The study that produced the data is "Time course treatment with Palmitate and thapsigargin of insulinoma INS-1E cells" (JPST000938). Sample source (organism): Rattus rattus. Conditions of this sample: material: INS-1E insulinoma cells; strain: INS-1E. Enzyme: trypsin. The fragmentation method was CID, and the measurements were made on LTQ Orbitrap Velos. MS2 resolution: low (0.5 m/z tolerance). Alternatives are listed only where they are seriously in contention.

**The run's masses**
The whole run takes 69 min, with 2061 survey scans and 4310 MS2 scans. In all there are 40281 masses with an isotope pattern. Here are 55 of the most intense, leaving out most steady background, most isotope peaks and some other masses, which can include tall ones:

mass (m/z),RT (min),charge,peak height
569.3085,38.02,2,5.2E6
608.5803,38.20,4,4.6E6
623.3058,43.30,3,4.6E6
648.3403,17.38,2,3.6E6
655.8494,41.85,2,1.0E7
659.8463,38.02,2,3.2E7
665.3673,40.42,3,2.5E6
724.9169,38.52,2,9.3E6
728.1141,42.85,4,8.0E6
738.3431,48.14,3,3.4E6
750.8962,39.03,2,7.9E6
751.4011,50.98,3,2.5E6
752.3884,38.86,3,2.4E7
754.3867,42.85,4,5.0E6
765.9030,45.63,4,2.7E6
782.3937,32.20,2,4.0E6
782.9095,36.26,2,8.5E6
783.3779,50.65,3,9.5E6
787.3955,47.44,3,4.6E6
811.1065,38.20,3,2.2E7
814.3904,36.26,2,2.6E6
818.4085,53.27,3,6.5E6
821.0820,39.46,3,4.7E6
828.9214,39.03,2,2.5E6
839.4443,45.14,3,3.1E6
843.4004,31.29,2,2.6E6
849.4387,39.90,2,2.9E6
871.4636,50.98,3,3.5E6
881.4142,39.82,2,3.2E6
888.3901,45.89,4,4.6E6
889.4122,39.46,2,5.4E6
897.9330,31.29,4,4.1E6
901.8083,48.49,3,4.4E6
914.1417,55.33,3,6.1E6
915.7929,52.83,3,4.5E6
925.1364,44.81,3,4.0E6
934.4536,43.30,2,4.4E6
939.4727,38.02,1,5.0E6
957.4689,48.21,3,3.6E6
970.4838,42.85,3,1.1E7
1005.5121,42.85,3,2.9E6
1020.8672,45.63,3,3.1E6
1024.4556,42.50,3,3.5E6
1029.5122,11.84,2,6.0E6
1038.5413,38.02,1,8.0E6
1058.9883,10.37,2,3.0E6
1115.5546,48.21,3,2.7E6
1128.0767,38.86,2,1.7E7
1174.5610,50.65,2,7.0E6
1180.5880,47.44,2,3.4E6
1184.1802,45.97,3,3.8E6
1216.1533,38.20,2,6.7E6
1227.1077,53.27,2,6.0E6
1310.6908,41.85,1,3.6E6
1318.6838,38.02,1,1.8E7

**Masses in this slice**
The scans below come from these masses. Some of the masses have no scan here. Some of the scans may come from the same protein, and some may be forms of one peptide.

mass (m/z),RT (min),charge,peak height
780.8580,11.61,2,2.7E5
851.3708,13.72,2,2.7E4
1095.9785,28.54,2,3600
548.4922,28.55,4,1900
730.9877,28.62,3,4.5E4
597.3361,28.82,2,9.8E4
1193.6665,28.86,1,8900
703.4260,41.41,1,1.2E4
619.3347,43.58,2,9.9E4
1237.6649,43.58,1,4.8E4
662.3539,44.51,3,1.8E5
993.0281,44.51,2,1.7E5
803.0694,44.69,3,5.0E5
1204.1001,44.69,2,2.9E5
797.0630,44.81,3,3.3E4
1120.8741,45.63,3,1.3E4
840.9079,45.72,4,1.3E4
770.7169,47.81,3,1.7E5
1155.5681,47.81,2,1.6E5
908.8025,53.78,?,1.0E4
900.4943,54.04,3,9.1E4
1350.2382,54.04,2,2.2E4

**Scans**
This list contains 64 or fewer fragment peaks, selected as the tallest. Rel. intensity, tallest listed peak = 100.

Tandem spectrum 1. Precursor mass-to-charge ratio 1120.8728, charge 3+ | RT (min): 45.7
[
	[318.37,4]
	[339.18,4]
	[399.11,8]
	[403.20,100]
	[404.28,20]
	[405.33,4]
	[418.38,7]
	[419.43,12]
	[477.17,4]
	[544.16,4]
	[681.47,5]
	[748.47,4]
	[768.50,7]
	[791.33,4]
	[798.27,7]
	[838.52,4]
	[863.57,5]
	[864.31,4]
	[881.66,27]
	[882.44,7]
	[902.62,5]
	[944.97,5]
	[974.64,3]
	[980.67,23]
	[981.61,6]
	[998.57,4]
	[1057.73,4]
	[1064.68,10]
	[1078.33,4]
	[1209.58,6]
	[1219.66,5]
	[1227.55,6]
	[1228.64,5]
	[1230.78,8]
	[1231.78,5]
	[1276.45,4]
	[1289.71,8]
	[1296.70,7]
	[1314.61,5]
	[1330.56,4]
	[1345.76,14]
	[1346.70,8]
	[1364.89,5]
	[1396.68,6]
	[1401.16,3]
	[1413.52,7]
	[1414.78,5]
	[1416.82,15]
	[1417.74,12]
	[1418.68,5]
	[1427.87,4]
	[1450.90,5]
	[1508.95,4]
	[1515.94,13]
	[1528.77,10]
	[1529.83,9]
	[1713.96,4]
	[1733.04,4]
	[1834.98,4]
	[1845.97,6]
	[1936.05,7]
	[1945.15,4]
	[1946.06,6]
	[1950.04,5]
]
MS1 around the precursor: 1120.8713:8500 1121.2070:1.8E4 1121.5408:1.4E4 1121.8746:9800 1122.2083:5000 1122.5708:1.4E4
Fragment assignments:
y3 +VER: 403.20
y5 +YD: 681.47
y6 +S: 768.50
y7 +I: 881.66
y8 +V: 980.67
y10 +LH: 1230.78
y11 +D: 1345.76
y12 +A: 1416.82
y13 +V: 1515.94
y17++: 974.64
b1 +(itraq8)-L: 418.38
b4 +SNE: 748.47
b7 +DNS: 1064.68
b8 +Y: 1227.55
b9 +S: 1314.61
b11 +VD: 1528.77
b14 +TSE: 1845.97
b15 +V: 1945.15
y15-H2O: 1713.96
b8-H2O: 1209.58
b9-H2O: 1296.70
b10-NH3: 1396.68
y3 M+1: 404.28
y8 M+1: 981.61
b8 M+1: 1228.64
y10 M+1: 1231.78
y11 M+1: 1346.70
y12 M+1: 1417.74
b11 M+1: 1529.83
Peptide: (itraq8)-LSNEDNSYSVDTSEVADLHVISYDVER (confidence 99%)
Source protein: Ring finger protein 213 (Rnf213, A0A8I6AKP6, Rattus norvegicus)

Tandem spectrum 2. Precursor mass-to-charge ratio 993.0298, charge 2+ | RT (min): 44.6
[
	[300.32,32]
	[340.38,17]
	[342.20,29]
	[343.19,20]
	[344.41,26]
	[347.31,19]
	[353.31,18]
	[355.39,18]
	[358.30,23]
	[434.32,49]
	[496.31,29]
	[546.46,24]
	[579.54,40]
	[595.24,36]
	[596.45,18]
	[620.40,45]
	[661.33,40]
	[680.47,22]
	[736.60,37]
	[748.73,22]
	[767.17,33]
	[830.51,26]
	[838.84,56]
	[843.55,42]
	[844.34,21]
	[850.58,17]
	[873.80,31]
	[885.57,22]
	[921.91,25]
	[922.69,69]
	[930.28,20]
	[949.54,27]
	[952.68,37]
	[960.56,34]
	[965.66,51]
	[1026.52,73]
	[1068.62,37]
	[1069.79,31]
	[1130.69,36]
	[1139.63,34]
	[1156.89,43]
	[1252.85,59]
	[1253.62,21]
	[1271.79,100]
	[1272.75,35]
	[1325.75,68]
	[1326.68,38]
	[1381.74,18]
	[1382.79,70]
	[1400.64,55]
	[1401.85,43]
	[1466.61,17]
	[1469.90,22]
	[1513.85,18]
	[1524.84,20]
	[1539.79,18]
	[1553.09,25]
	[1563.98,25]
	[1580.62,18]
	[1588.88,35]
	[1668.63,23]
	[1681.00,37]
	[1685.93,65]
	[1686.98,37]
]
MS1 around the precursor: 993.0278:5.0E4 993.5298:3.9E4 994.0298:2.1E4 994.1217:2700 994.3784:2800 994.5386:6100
Fragment assignments:
y3 +PLA: 300.32
y13: 1325.75
b1 +(itraq8)-E: 434.32
b9: 1271.79
b11 +EI: 1513.85
b13 +GD: 1685.93
b13++: 843.55
b10-H2O: 1382.79
b9 M+1: 1272.75
y13 M+1: 1326.68
b13 M+1: 1686.98
Peptide: (itraq8)-ELLGRGPEDEIGDPLA (confidence 99%)
Source protein: Prolow-density lipoprotein receptor-related protein 1 (Lrp1, G3V928, Rattus norvegicus)

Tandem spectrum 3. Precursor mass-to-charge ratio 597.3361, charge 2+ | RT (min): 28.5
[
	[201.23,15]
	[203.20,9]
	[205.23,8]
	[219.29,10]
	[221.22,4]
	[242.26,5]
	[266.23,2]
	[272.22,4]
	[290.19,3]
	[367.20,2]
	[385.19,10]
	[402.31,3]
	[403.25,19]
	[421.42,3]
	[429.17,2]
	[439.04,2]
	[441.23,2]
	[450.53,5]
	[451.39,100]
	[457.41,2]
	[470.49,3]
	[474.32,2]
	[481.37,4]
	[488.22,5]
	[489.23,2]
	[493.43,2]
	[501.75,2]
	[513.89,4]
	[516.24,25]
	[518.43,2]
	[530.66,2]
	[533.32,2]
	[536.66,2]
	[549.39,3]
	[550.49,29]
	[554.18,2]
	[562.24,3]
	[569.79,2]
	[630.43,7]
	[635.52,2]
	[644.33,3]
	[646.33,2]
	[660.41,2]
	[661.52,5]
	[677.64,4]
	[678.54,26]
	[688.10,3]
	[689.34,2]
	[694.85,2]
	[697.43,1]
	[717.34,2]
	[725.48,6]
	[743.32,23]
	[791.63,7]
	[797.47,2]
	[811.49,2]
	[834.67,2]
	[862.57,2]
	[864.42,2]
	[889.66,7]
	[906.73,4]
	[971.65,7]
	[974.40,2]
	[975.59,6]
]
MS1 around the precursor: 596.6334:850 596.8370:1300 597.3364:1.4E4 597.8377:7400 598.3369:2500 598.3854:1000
Fragment assignments:
y1 +K(itraq8): 451.39
y2 +V: 550.49
y3 +Q: 678.54
y4 +I: 791.63
y5 +D: 906.73
b2 +(ac)-AS: 201.23
b4 +SD: 403.25
b5 +I: 516.24
b6 +Q: 644.33
b7 +V: 743.32
y3-NH3: 661.52
y5-NH3: 889.66
y6-H2O: 975.59
b4-H2O: 385.19
b7-H2O: 725.48
Peptide: (ac)-ASSDIQVK(itraq8) (confidence 99%)
Source protein: Stathmin (Stmn1, P13668, Rattus norvegicus)

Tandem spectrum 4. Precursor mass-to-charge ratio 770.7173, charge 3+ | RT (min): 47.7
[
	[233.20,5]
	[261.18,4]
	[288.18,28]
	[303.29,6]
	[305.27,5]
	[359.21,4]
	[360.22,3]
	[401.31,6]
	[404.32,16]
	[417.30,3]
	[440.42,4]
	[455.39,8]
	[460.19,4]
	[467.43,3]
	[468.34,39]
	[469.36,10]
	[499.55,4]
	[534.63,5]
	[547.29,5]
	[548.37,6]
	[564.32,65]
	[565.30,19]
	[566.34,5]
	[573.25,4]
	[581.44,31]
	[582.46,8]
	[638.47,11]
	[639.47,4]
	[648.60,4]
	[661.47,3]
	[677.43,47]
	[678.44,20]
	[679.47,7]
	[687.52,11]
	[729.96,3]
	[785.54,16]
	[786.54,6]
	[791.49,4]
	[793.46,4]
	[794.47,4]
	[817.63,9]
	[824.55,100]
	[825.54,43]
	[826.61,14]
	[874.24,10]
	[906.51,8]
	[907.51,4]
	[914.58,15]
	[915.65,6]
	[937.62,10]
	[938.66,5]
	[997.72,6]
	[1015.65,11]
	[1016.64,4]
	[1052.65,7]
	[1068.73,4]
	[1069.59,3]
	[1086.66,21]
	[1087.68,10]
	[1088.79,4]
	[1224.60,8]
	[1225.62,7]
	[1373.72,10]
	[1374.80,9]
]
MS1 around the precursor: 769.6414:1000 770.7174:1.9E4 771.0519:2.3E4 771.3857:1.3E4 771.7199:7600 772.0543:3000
Fragment assignments:
y2 +QR: 303.29
y3 +T: 404.32
y4 +C(cam): 564.32
y5 +I: 677.43
y6 +F: 824.55
y7 +I: 937.62
y8 +D: 1052.65
y10 +N(deam)G: 1224.60
y11++ +A: 648.60
b1 +(itraq8)-Y: 468.34
b2 +I: 581.44
b3 +G: 638.47
b4 +F: 785.54
b5 +E: 914.58
b6 +T: 1015.65
b7 +A: 1086.66
b10 +N(deam)GD: 1373.72
b10++: 687.52
b12++ +IF: 817.63
b13++ +I: 874.24
y4-NH3: 547.29
a1: 440.42
b1 M+1: 469.36
y4 M+1: 565.30
b2 M+1: 582.46
y5 M+1: 678.44
b4 M+1: 786.54
y6 M+1: 825.54
b5 M+1: 915.65
y7 M+1: 938.66
b6 M+1: 1016.64
b7 M+1: 1087.68
y10 M+1: 1225.62
b10 M+1: 1374.80
Peptide: (itraq8)-YIGFETAN(deam)GDIFIC(cam)TQR (confidence 95%)
Source protein: Leucine--tRNA ligase, cytoplasmic (Lars1, Q5PPJ6, Rattus norvegicus)

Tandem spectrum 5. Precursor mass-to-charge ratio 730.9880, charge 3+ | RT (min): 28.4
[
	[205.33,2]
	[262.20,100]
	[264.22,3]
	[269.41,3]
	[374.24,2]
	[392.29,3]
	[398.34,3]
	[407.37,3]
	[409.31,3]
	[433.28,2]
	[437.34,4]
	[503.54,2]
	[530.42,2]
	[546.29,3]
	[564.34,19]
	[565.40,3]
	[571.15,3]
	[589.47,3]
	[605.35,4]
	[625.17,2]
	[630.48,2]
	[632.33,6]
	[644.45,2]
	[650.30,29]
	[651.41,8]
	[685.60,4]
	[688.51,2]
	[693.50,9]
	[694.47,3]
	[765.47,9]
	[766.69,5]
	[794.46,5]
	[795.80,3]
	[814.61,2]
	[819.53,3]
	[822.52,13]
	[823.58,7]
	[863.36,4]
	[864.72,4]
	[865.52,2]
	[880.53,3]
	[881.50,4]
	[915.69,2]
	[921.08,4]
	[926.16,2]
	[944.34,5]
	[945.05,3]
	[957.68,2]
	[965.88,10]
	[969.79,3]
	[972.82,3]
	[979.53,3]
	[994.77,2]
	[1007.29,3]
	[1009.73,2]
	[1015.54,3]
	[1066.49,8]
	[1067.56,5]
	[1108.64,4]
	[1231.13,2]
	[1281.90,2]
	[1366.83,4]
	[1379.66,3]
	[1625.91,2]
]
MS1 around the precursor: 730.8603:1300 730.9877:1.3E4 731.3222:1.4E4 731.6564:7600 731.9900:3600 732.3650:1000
Fragment assignments:
y2 +SR: 262.20
y5 +LC(cam)D: 650.30
y6 +D: 765.47
y7 +D: 880.53
y9 +GE: 1066.49
y11++ +FR: 685.60
y13++ +EE: 814.61
b1 +(itraq8)-S: 392.29
b3 +GD: 564.34
b4 +E: 693.50
b5 +E: 822.52
b14++: 965.88
y5-H2O: 632.33
b3-H2O: 546.29
b7-NH3: 1108.64
b3 M+1: 565.40
y5 M+1: 651.41
b4 M+1: 694.47
b5 M+1: 823.58
y9 M+1: 1067.56
Peptide: (itraq8)-SGDEEFRGEDDLC(cam)DSR (confidence 99%)
Source protein: A-kinase anchor protein 8 (Akap8, Q63014, Rattus norvegicus)

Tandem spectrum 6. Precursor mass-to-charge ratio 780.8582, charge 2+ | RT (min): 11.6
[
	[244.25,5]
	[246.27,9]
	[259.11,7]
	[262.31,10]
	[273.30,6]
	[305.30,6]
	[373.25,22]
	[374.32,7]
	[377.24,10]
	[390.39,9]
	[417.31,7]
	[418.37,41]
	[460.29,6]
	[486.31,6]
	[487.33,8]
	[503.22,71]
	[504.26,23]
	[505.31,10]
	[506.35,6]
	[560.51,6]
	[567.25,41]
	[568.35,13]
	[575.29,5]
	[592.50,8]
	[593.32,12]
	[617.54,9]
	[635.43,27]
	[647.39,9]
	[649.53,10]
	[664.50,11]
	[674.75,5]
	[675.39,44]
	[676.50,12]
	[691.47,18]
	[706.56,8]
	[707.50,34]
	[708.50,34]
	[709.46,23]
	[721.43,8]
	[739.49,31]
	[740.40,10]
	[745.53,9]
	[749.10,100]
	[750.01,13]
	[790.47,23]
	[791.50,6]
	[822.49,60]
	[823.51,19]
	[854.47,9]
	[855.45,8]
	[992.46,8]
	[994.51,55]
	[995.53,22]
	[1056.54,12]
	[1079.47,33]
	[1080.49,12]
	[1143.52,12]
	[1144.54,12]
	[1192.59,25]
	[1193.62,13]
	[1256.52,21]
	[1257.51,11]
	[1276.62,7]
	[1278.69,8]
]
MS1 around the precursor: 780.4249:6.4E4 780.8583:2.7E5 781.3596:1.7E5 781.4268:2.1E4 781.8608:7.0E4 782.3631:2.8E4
Fragment assignments:
y5: 567.25
y7 +GD: 739.49
y8 +D: 854.47
y10 +SD: 1056.54
y11 +S: 1143.52
b1 +(itraq8)-L: 418.37
b3 +SS: 592.50
b4 +D: 707.50
b5 +D: 822.49
b7 +GD: 994.51
y2-NH3: 305.30
y7-H2O: 721.43
b2-H2O: 487.33
a1: 390.39
y5 M+1: 568.35
y7 M+1: 740.40
b5 M+1: 823.51
b7 M+1: 995.53
Peptide: (itraq8)-LSSDDGDSSAM(ox)R (confidence 99%)
Source protein: Nipped-B protein (Nipbl, A0A0G2K0J4, Rattus norvegicus)

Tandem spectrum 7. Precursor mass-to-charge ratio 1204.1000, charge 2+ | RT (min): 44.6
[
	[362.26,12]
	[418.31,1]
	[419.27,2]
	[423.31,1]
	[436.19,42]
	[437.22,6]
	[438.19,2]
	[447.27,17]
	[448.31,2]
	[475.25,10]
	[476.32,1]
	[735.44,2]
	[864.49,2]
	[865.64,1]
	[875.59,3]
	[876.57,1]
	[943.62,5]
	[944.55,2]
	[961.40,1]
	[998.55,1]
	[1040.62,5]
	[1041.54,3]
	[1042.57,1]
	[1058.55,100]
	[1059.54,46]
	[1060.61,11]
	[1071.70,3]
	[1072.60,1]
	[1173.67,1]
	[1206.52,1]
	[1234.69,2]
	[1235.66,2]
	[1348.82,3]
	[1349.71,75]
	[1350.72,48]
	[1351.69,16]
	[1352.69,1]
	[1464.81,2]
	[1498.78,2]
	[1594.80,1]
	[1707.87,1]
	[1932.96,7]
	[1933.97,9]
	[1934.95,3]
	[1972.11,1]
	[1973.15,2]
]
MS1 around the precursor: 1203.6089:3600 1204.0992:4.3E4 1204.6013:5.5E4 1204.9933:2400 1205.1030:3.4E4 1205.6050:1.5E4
Fragment assignments:
y4: 436.19
y7 +LAD: 735.44
y8 +E: 864.49
y10 +PP: 1058.55
y13 +QYD: 1464.81
y17: 1932.96
b1 +(itraq8)-G: 362.26
b2 +I: 475.25
b7: 1071.70
b8 +Y: 1234.69
b9 +D: 1349.71
b15: 1972.11
y10-H2O: 1040.62
a2: 447.27
y4 M+1: 437.22
b2 M+1: 476.32
y8 M+1: 865.64
y10 M+1: 1059.54
b7 M+1: 1072.60
b8 M+1: 1235.66
b9 M+1: 1350.72
y17 M+1: 1933.97
b15 M+1: 1973.15
Peptide: (itraq8)-GIPELEQYDPPELADSSSR (confidence 99%)
Source protein: N-terminal kinase-like protein (Scyl1, Q5M9F8, Rattus norvegicus)

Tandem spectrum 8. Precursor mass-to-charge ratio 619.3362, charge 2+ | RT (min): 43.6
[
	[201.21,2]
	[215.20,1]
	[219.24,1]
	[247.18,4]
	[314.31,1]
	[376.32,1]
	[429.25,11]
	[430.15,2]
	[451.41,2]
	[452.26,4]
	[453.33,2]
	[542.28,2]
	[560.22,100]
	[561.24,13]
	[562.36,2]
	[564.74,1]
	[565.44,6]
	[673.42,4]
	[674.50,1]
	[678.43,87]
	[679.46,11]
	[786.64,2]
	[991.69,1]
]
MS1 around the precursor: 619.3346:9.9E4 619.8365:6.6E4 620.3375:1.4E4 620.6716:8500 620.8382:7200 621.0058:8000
Fragment assignments:
y2 +DL: 247.18
y3 +E: 376.32
y5 +PS: 560.22
y6 +I: 673.42
b1 +(itraq8)-M(ox): 452.26
b2 +L: 565.44
b3 +I: 678.43
b6 +PSE: 991.69
y5-H2O: 542.28
b1 M+1: 453.33
y5 M+1: 561.24
y6 M+1: 674.50
b3 M+1: 679.46
Peptide: (itraq8)-M(ox)LIPSEDL (confidence 99%)
Source protein: Transmembrane protein 184A (Tmem184a, Q4QQS1, Rattus norvegicus)

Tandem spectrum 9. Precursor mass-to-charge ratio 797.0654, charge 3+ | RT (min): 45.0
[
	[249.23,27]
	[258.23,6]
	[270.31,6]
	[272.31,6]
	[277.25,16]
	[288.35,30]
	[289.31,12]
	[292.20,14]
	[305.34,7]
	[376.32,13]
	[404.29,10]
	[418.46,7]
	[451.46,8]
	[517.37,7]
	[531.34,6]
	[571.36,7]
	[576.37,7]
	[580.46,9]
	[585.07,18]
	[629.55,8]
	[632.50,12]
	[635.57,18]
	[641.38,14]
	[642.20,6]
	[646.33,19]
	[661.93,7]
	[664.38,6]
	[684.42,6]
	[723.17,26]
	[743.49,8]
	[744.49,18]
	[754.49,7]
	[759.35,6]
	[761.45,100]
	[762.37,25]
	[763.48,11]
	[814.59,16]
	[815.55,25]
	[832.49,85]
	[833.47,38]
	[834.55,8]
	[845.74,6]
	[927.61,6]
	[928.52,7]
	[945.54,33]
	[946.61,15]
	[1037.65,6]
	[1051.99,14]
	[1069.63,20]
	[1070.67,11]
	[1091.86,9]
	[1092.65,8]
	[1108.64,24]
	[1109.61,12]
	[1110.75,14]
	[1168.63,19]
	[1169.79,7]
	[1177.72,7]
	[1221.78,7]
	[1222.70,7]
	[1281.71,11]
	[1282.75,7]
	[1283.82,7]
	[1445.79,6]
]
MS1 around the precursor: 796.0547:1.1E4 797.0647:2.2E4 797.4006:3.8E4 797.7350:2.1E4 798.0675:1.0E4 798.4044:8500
Fragment assignments:
y2 +IR: 288.35
y4 +NE: 531.34
y5 +D: 646.33
y6 +D: 761.45
y7 +A: 832.49
y8 +I: 945.54
y9 +Y: 1108.64
y10 +L: 1221.78
b1 +(itraq8)-A: 376.32
b7: 1069.63
b8 +V: 1168.63
b8++: 585.07
b9 +L: 1281.71
b9++: 641.38
b10++ +Y: 723.17
b16++: 1051.99
y2-H2O: 270.31
y6-H2O: 743.49
y6-NH3: 744.49
y8-H2O: 927.61
y8-NH3: 928.52
b9-H2O++: 632.50
y6 M+1: 762.37
y7 M+1: 833.47
y8 M+1: 946.61
b7 M+1: 1070.67
y9 M+1: 1109.61
b8 M+1: 1169.79
b9 M+1: 1282.75
Peptide: (itraq8)-AEGSEYQVLYIADDNEIR (confidence 99%)
Source protein: Prolow-density lipoprotein receptor-related protein 1 (Lrp1, G3V928, Rattus norvegicus)

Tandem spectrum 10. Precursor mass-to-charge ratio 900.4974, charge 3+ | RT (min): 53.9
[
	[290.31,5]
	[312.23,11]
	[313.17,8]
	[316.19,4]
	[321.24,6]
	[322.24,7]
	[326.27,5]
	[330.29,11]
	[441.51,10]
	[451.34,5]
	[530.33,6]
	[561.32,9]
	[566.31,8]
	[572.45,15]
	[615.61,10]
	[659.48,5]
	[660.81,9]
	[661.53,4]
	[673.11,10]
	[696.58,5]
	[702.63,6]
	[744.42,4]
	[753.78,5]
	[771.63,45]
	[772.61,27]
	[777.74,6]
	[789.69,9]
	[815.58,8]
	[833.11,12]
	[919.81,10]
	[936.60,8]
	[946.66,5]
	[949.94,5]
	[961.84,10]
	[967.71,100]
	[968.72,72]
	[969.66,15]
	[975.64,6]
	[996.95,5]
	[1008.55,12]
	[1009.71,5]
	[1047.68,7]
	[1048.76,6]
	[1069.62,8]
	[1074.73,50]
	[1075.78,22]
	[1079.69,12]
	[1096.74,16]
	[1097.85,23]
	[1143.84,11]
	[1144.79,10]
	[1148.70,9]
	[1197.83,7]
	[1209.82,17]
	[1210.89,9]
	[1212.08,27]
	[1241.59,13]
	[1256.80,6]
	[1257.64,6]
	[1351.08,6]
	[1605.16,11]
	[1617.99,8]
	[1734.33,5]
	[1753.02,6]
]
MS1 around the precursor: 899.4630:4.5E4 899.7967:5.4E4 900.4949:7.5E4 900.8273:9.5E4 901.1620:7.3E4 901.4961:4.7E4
Fragment assignments:
y5: 561.32
y7 +PL: 771.63
y9 +PV: 967.71
y10 +E: 1096.74
y11 +L: 1209.82
b4: 789.69
b6 +EG: 975.64
b7 +V: 1074.73
y10-NH3: 1079.69
b9-H2O: 1256.80
y7 M+1: 772.61
y9 M+1: 968.72
b7 M+1: 1075.78
y11 M+1: 1210.89
b9-H2O M+1: 1257.64
Peptide: (itraq8)-LLEEEGVSLSELEPVPLDGLTR (confidence 90%)
Source protein: Cytosolic iron-sulfur assembly component 3 (Ciao3, Q5BK18, Rattus norvegicus)

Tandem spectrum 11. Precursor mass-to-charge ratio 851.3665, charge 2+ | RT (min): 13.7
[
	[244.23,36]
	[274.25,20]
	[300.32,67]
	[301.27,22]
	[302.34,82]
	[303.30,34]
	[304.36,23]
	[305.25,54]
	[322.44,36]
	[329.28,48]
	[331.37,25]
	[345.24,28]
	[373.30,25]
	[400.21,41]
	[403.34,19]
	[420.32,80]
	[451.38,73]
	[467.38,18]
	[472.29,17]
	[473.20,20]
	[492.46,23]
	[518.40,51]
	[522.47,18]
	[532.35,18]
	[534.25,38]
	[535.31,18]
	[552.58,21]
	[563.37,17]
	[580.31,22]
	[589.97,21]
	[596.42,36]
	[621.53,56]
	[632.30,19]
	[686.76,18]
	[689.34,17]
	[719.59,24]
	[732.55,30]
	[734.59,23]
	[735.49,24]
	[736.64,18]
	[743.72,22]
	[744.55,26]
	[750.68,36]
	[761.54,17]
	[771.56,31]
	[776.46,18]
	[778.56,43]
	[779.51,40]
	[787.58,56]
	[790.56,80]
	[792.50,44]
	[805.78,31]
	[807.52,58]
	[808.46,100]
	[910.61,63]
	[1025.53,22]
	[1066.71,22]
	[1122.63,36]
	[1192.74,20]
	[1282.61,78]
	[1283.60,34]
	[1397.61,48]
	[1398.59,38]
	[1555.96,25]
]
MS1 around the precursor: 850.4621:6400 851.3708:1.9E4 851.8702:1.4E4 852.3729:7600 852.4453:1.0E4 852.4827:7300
Fragment assignments:
y3 +YER: 467.38
y4 +E: 596.42
y7 +NAE: 910.61
y8 +D: 1025.53
y9 +P: 1122.63
y10 +C(cam): 1282.61
b1 +(itraq8)-D: 420.32
b2 +C(cam): 580.31
b4 +PD: 792.50
b2-NH3: 563.37
y10 M+1: 1283.60
Peptide: (itraq8)-DC(cam)PDNAEEYER (confidence 99%)
Source protein: Cytoplasmic FMR1-interacting protein (Cyfip1, A0ABK0LKV3, Rattus norvegicus)

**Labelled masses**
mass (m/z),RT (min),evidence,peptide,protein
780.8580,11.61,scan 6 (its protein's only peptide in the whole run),(itraq8)-LSSDDGDSSAM(ox)R,Nipbl (rests on one peptide)
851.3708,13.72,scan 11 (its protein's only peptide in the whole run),(itraq8)-DC(cam)PDNAEEYER,Cyfip1 (rests on one peptide)
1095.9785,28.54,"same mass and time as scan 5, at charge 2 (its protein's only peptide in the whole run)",(itraq8)-SGDEEFRGEDDLC(cam)DSR,Akap8 (rests on one peptide)
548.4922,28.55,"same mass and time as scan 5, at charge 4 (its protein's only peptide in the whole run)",(itraq8)-SGDEEFRGEDDLC(cam)DSR,Akap8 (rests on one peptide)
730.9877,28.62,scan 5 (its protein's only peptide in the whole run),(itraq8)-SGDEEFRGEDDLC(cam)DSR,Akap8 (rests on one peptide)
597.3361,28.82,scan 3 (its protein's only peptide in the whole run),(ac)-ASSDIQVK(itraq8),Stmn1 (rests on one peptide)
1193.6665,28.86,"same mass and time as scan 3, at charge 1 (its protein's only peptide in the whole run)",(ac)-ASSDIQVK(itraq8),Stmn1 (rests on one peptide)
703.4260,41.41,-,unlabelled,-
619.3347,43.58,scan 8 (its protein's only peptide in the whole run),(itraq8)-M(ox)LIPSEDL,Tmem184a (rests on one peptide)
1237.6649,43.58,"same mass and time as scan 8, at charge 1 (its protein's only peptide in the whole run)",(itraq8)-M(ox)LIPSEDL,Tmem184a (rests on one peptide)
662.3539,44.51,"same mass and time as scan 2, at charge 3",(itraq8)-ELLGRGPEDEIGDPLA,Lrp1
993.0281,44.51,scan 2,(itraq8)-ELLGRGPEDEIGDPLA,Lrp1
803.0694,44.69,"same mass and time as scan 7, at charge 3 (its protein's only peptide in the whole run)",(itraq8)-GIPELEQYDPPELADSSSR,Scyl1 (rests on one peptide)
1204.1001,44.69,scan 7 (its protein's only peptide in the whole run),(itraq8)-GIPELEQYDPPELADSSSR,Scyl1 (rests on one peptide)
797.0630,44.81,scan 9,(itraq8)-AEGSEYQVLYIADDNEIR,Lrp1
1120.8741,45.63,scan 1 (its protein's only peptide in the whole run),(itraq8)-LSNEDNSYSVDTSEVADLHVISYDVER,Rnf213 (rests on one peptide)
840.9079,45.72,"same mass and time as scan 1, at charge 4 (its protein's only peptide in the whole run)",(itraq8)-LSNEDNSYSVDTSEVADLHVISYDVER,Rnf213 (rests on one peptide)
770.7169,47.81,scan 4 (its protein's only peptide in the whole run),(itraq8)-YIGFETAN(deam)GDIFIC(cam)TQR,Lars1 (rests on one peptide)
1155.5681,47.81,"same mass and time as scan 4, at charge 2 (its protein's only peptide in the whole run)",(itraq8)-YIGFETAN(deam)GDIFIC(cam)TQR,Lars1 (rests on one peptide)
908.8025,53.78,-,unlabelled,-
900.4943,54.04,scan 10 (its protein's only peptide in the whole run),(itraq8)-LLEEEGVSLSELEPVPLDGLTR,Ciao3 (rests on one peptide)
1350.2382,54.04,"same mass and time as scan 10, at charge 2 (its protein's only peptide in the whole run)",(itraq8)-LLEEEGVSLSELEPVPLDGLTR,Ciao3 (rests on one peptide)

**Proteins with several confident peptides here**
- Scans 2 and 9: 2 peptides of Prolow-density lipoprotein receptor-related protein 1 (Lrp1, G3V928, Rattus norvegicus). These scans cover residues 3863-3880 and 4530-4545 of its 4545 residues.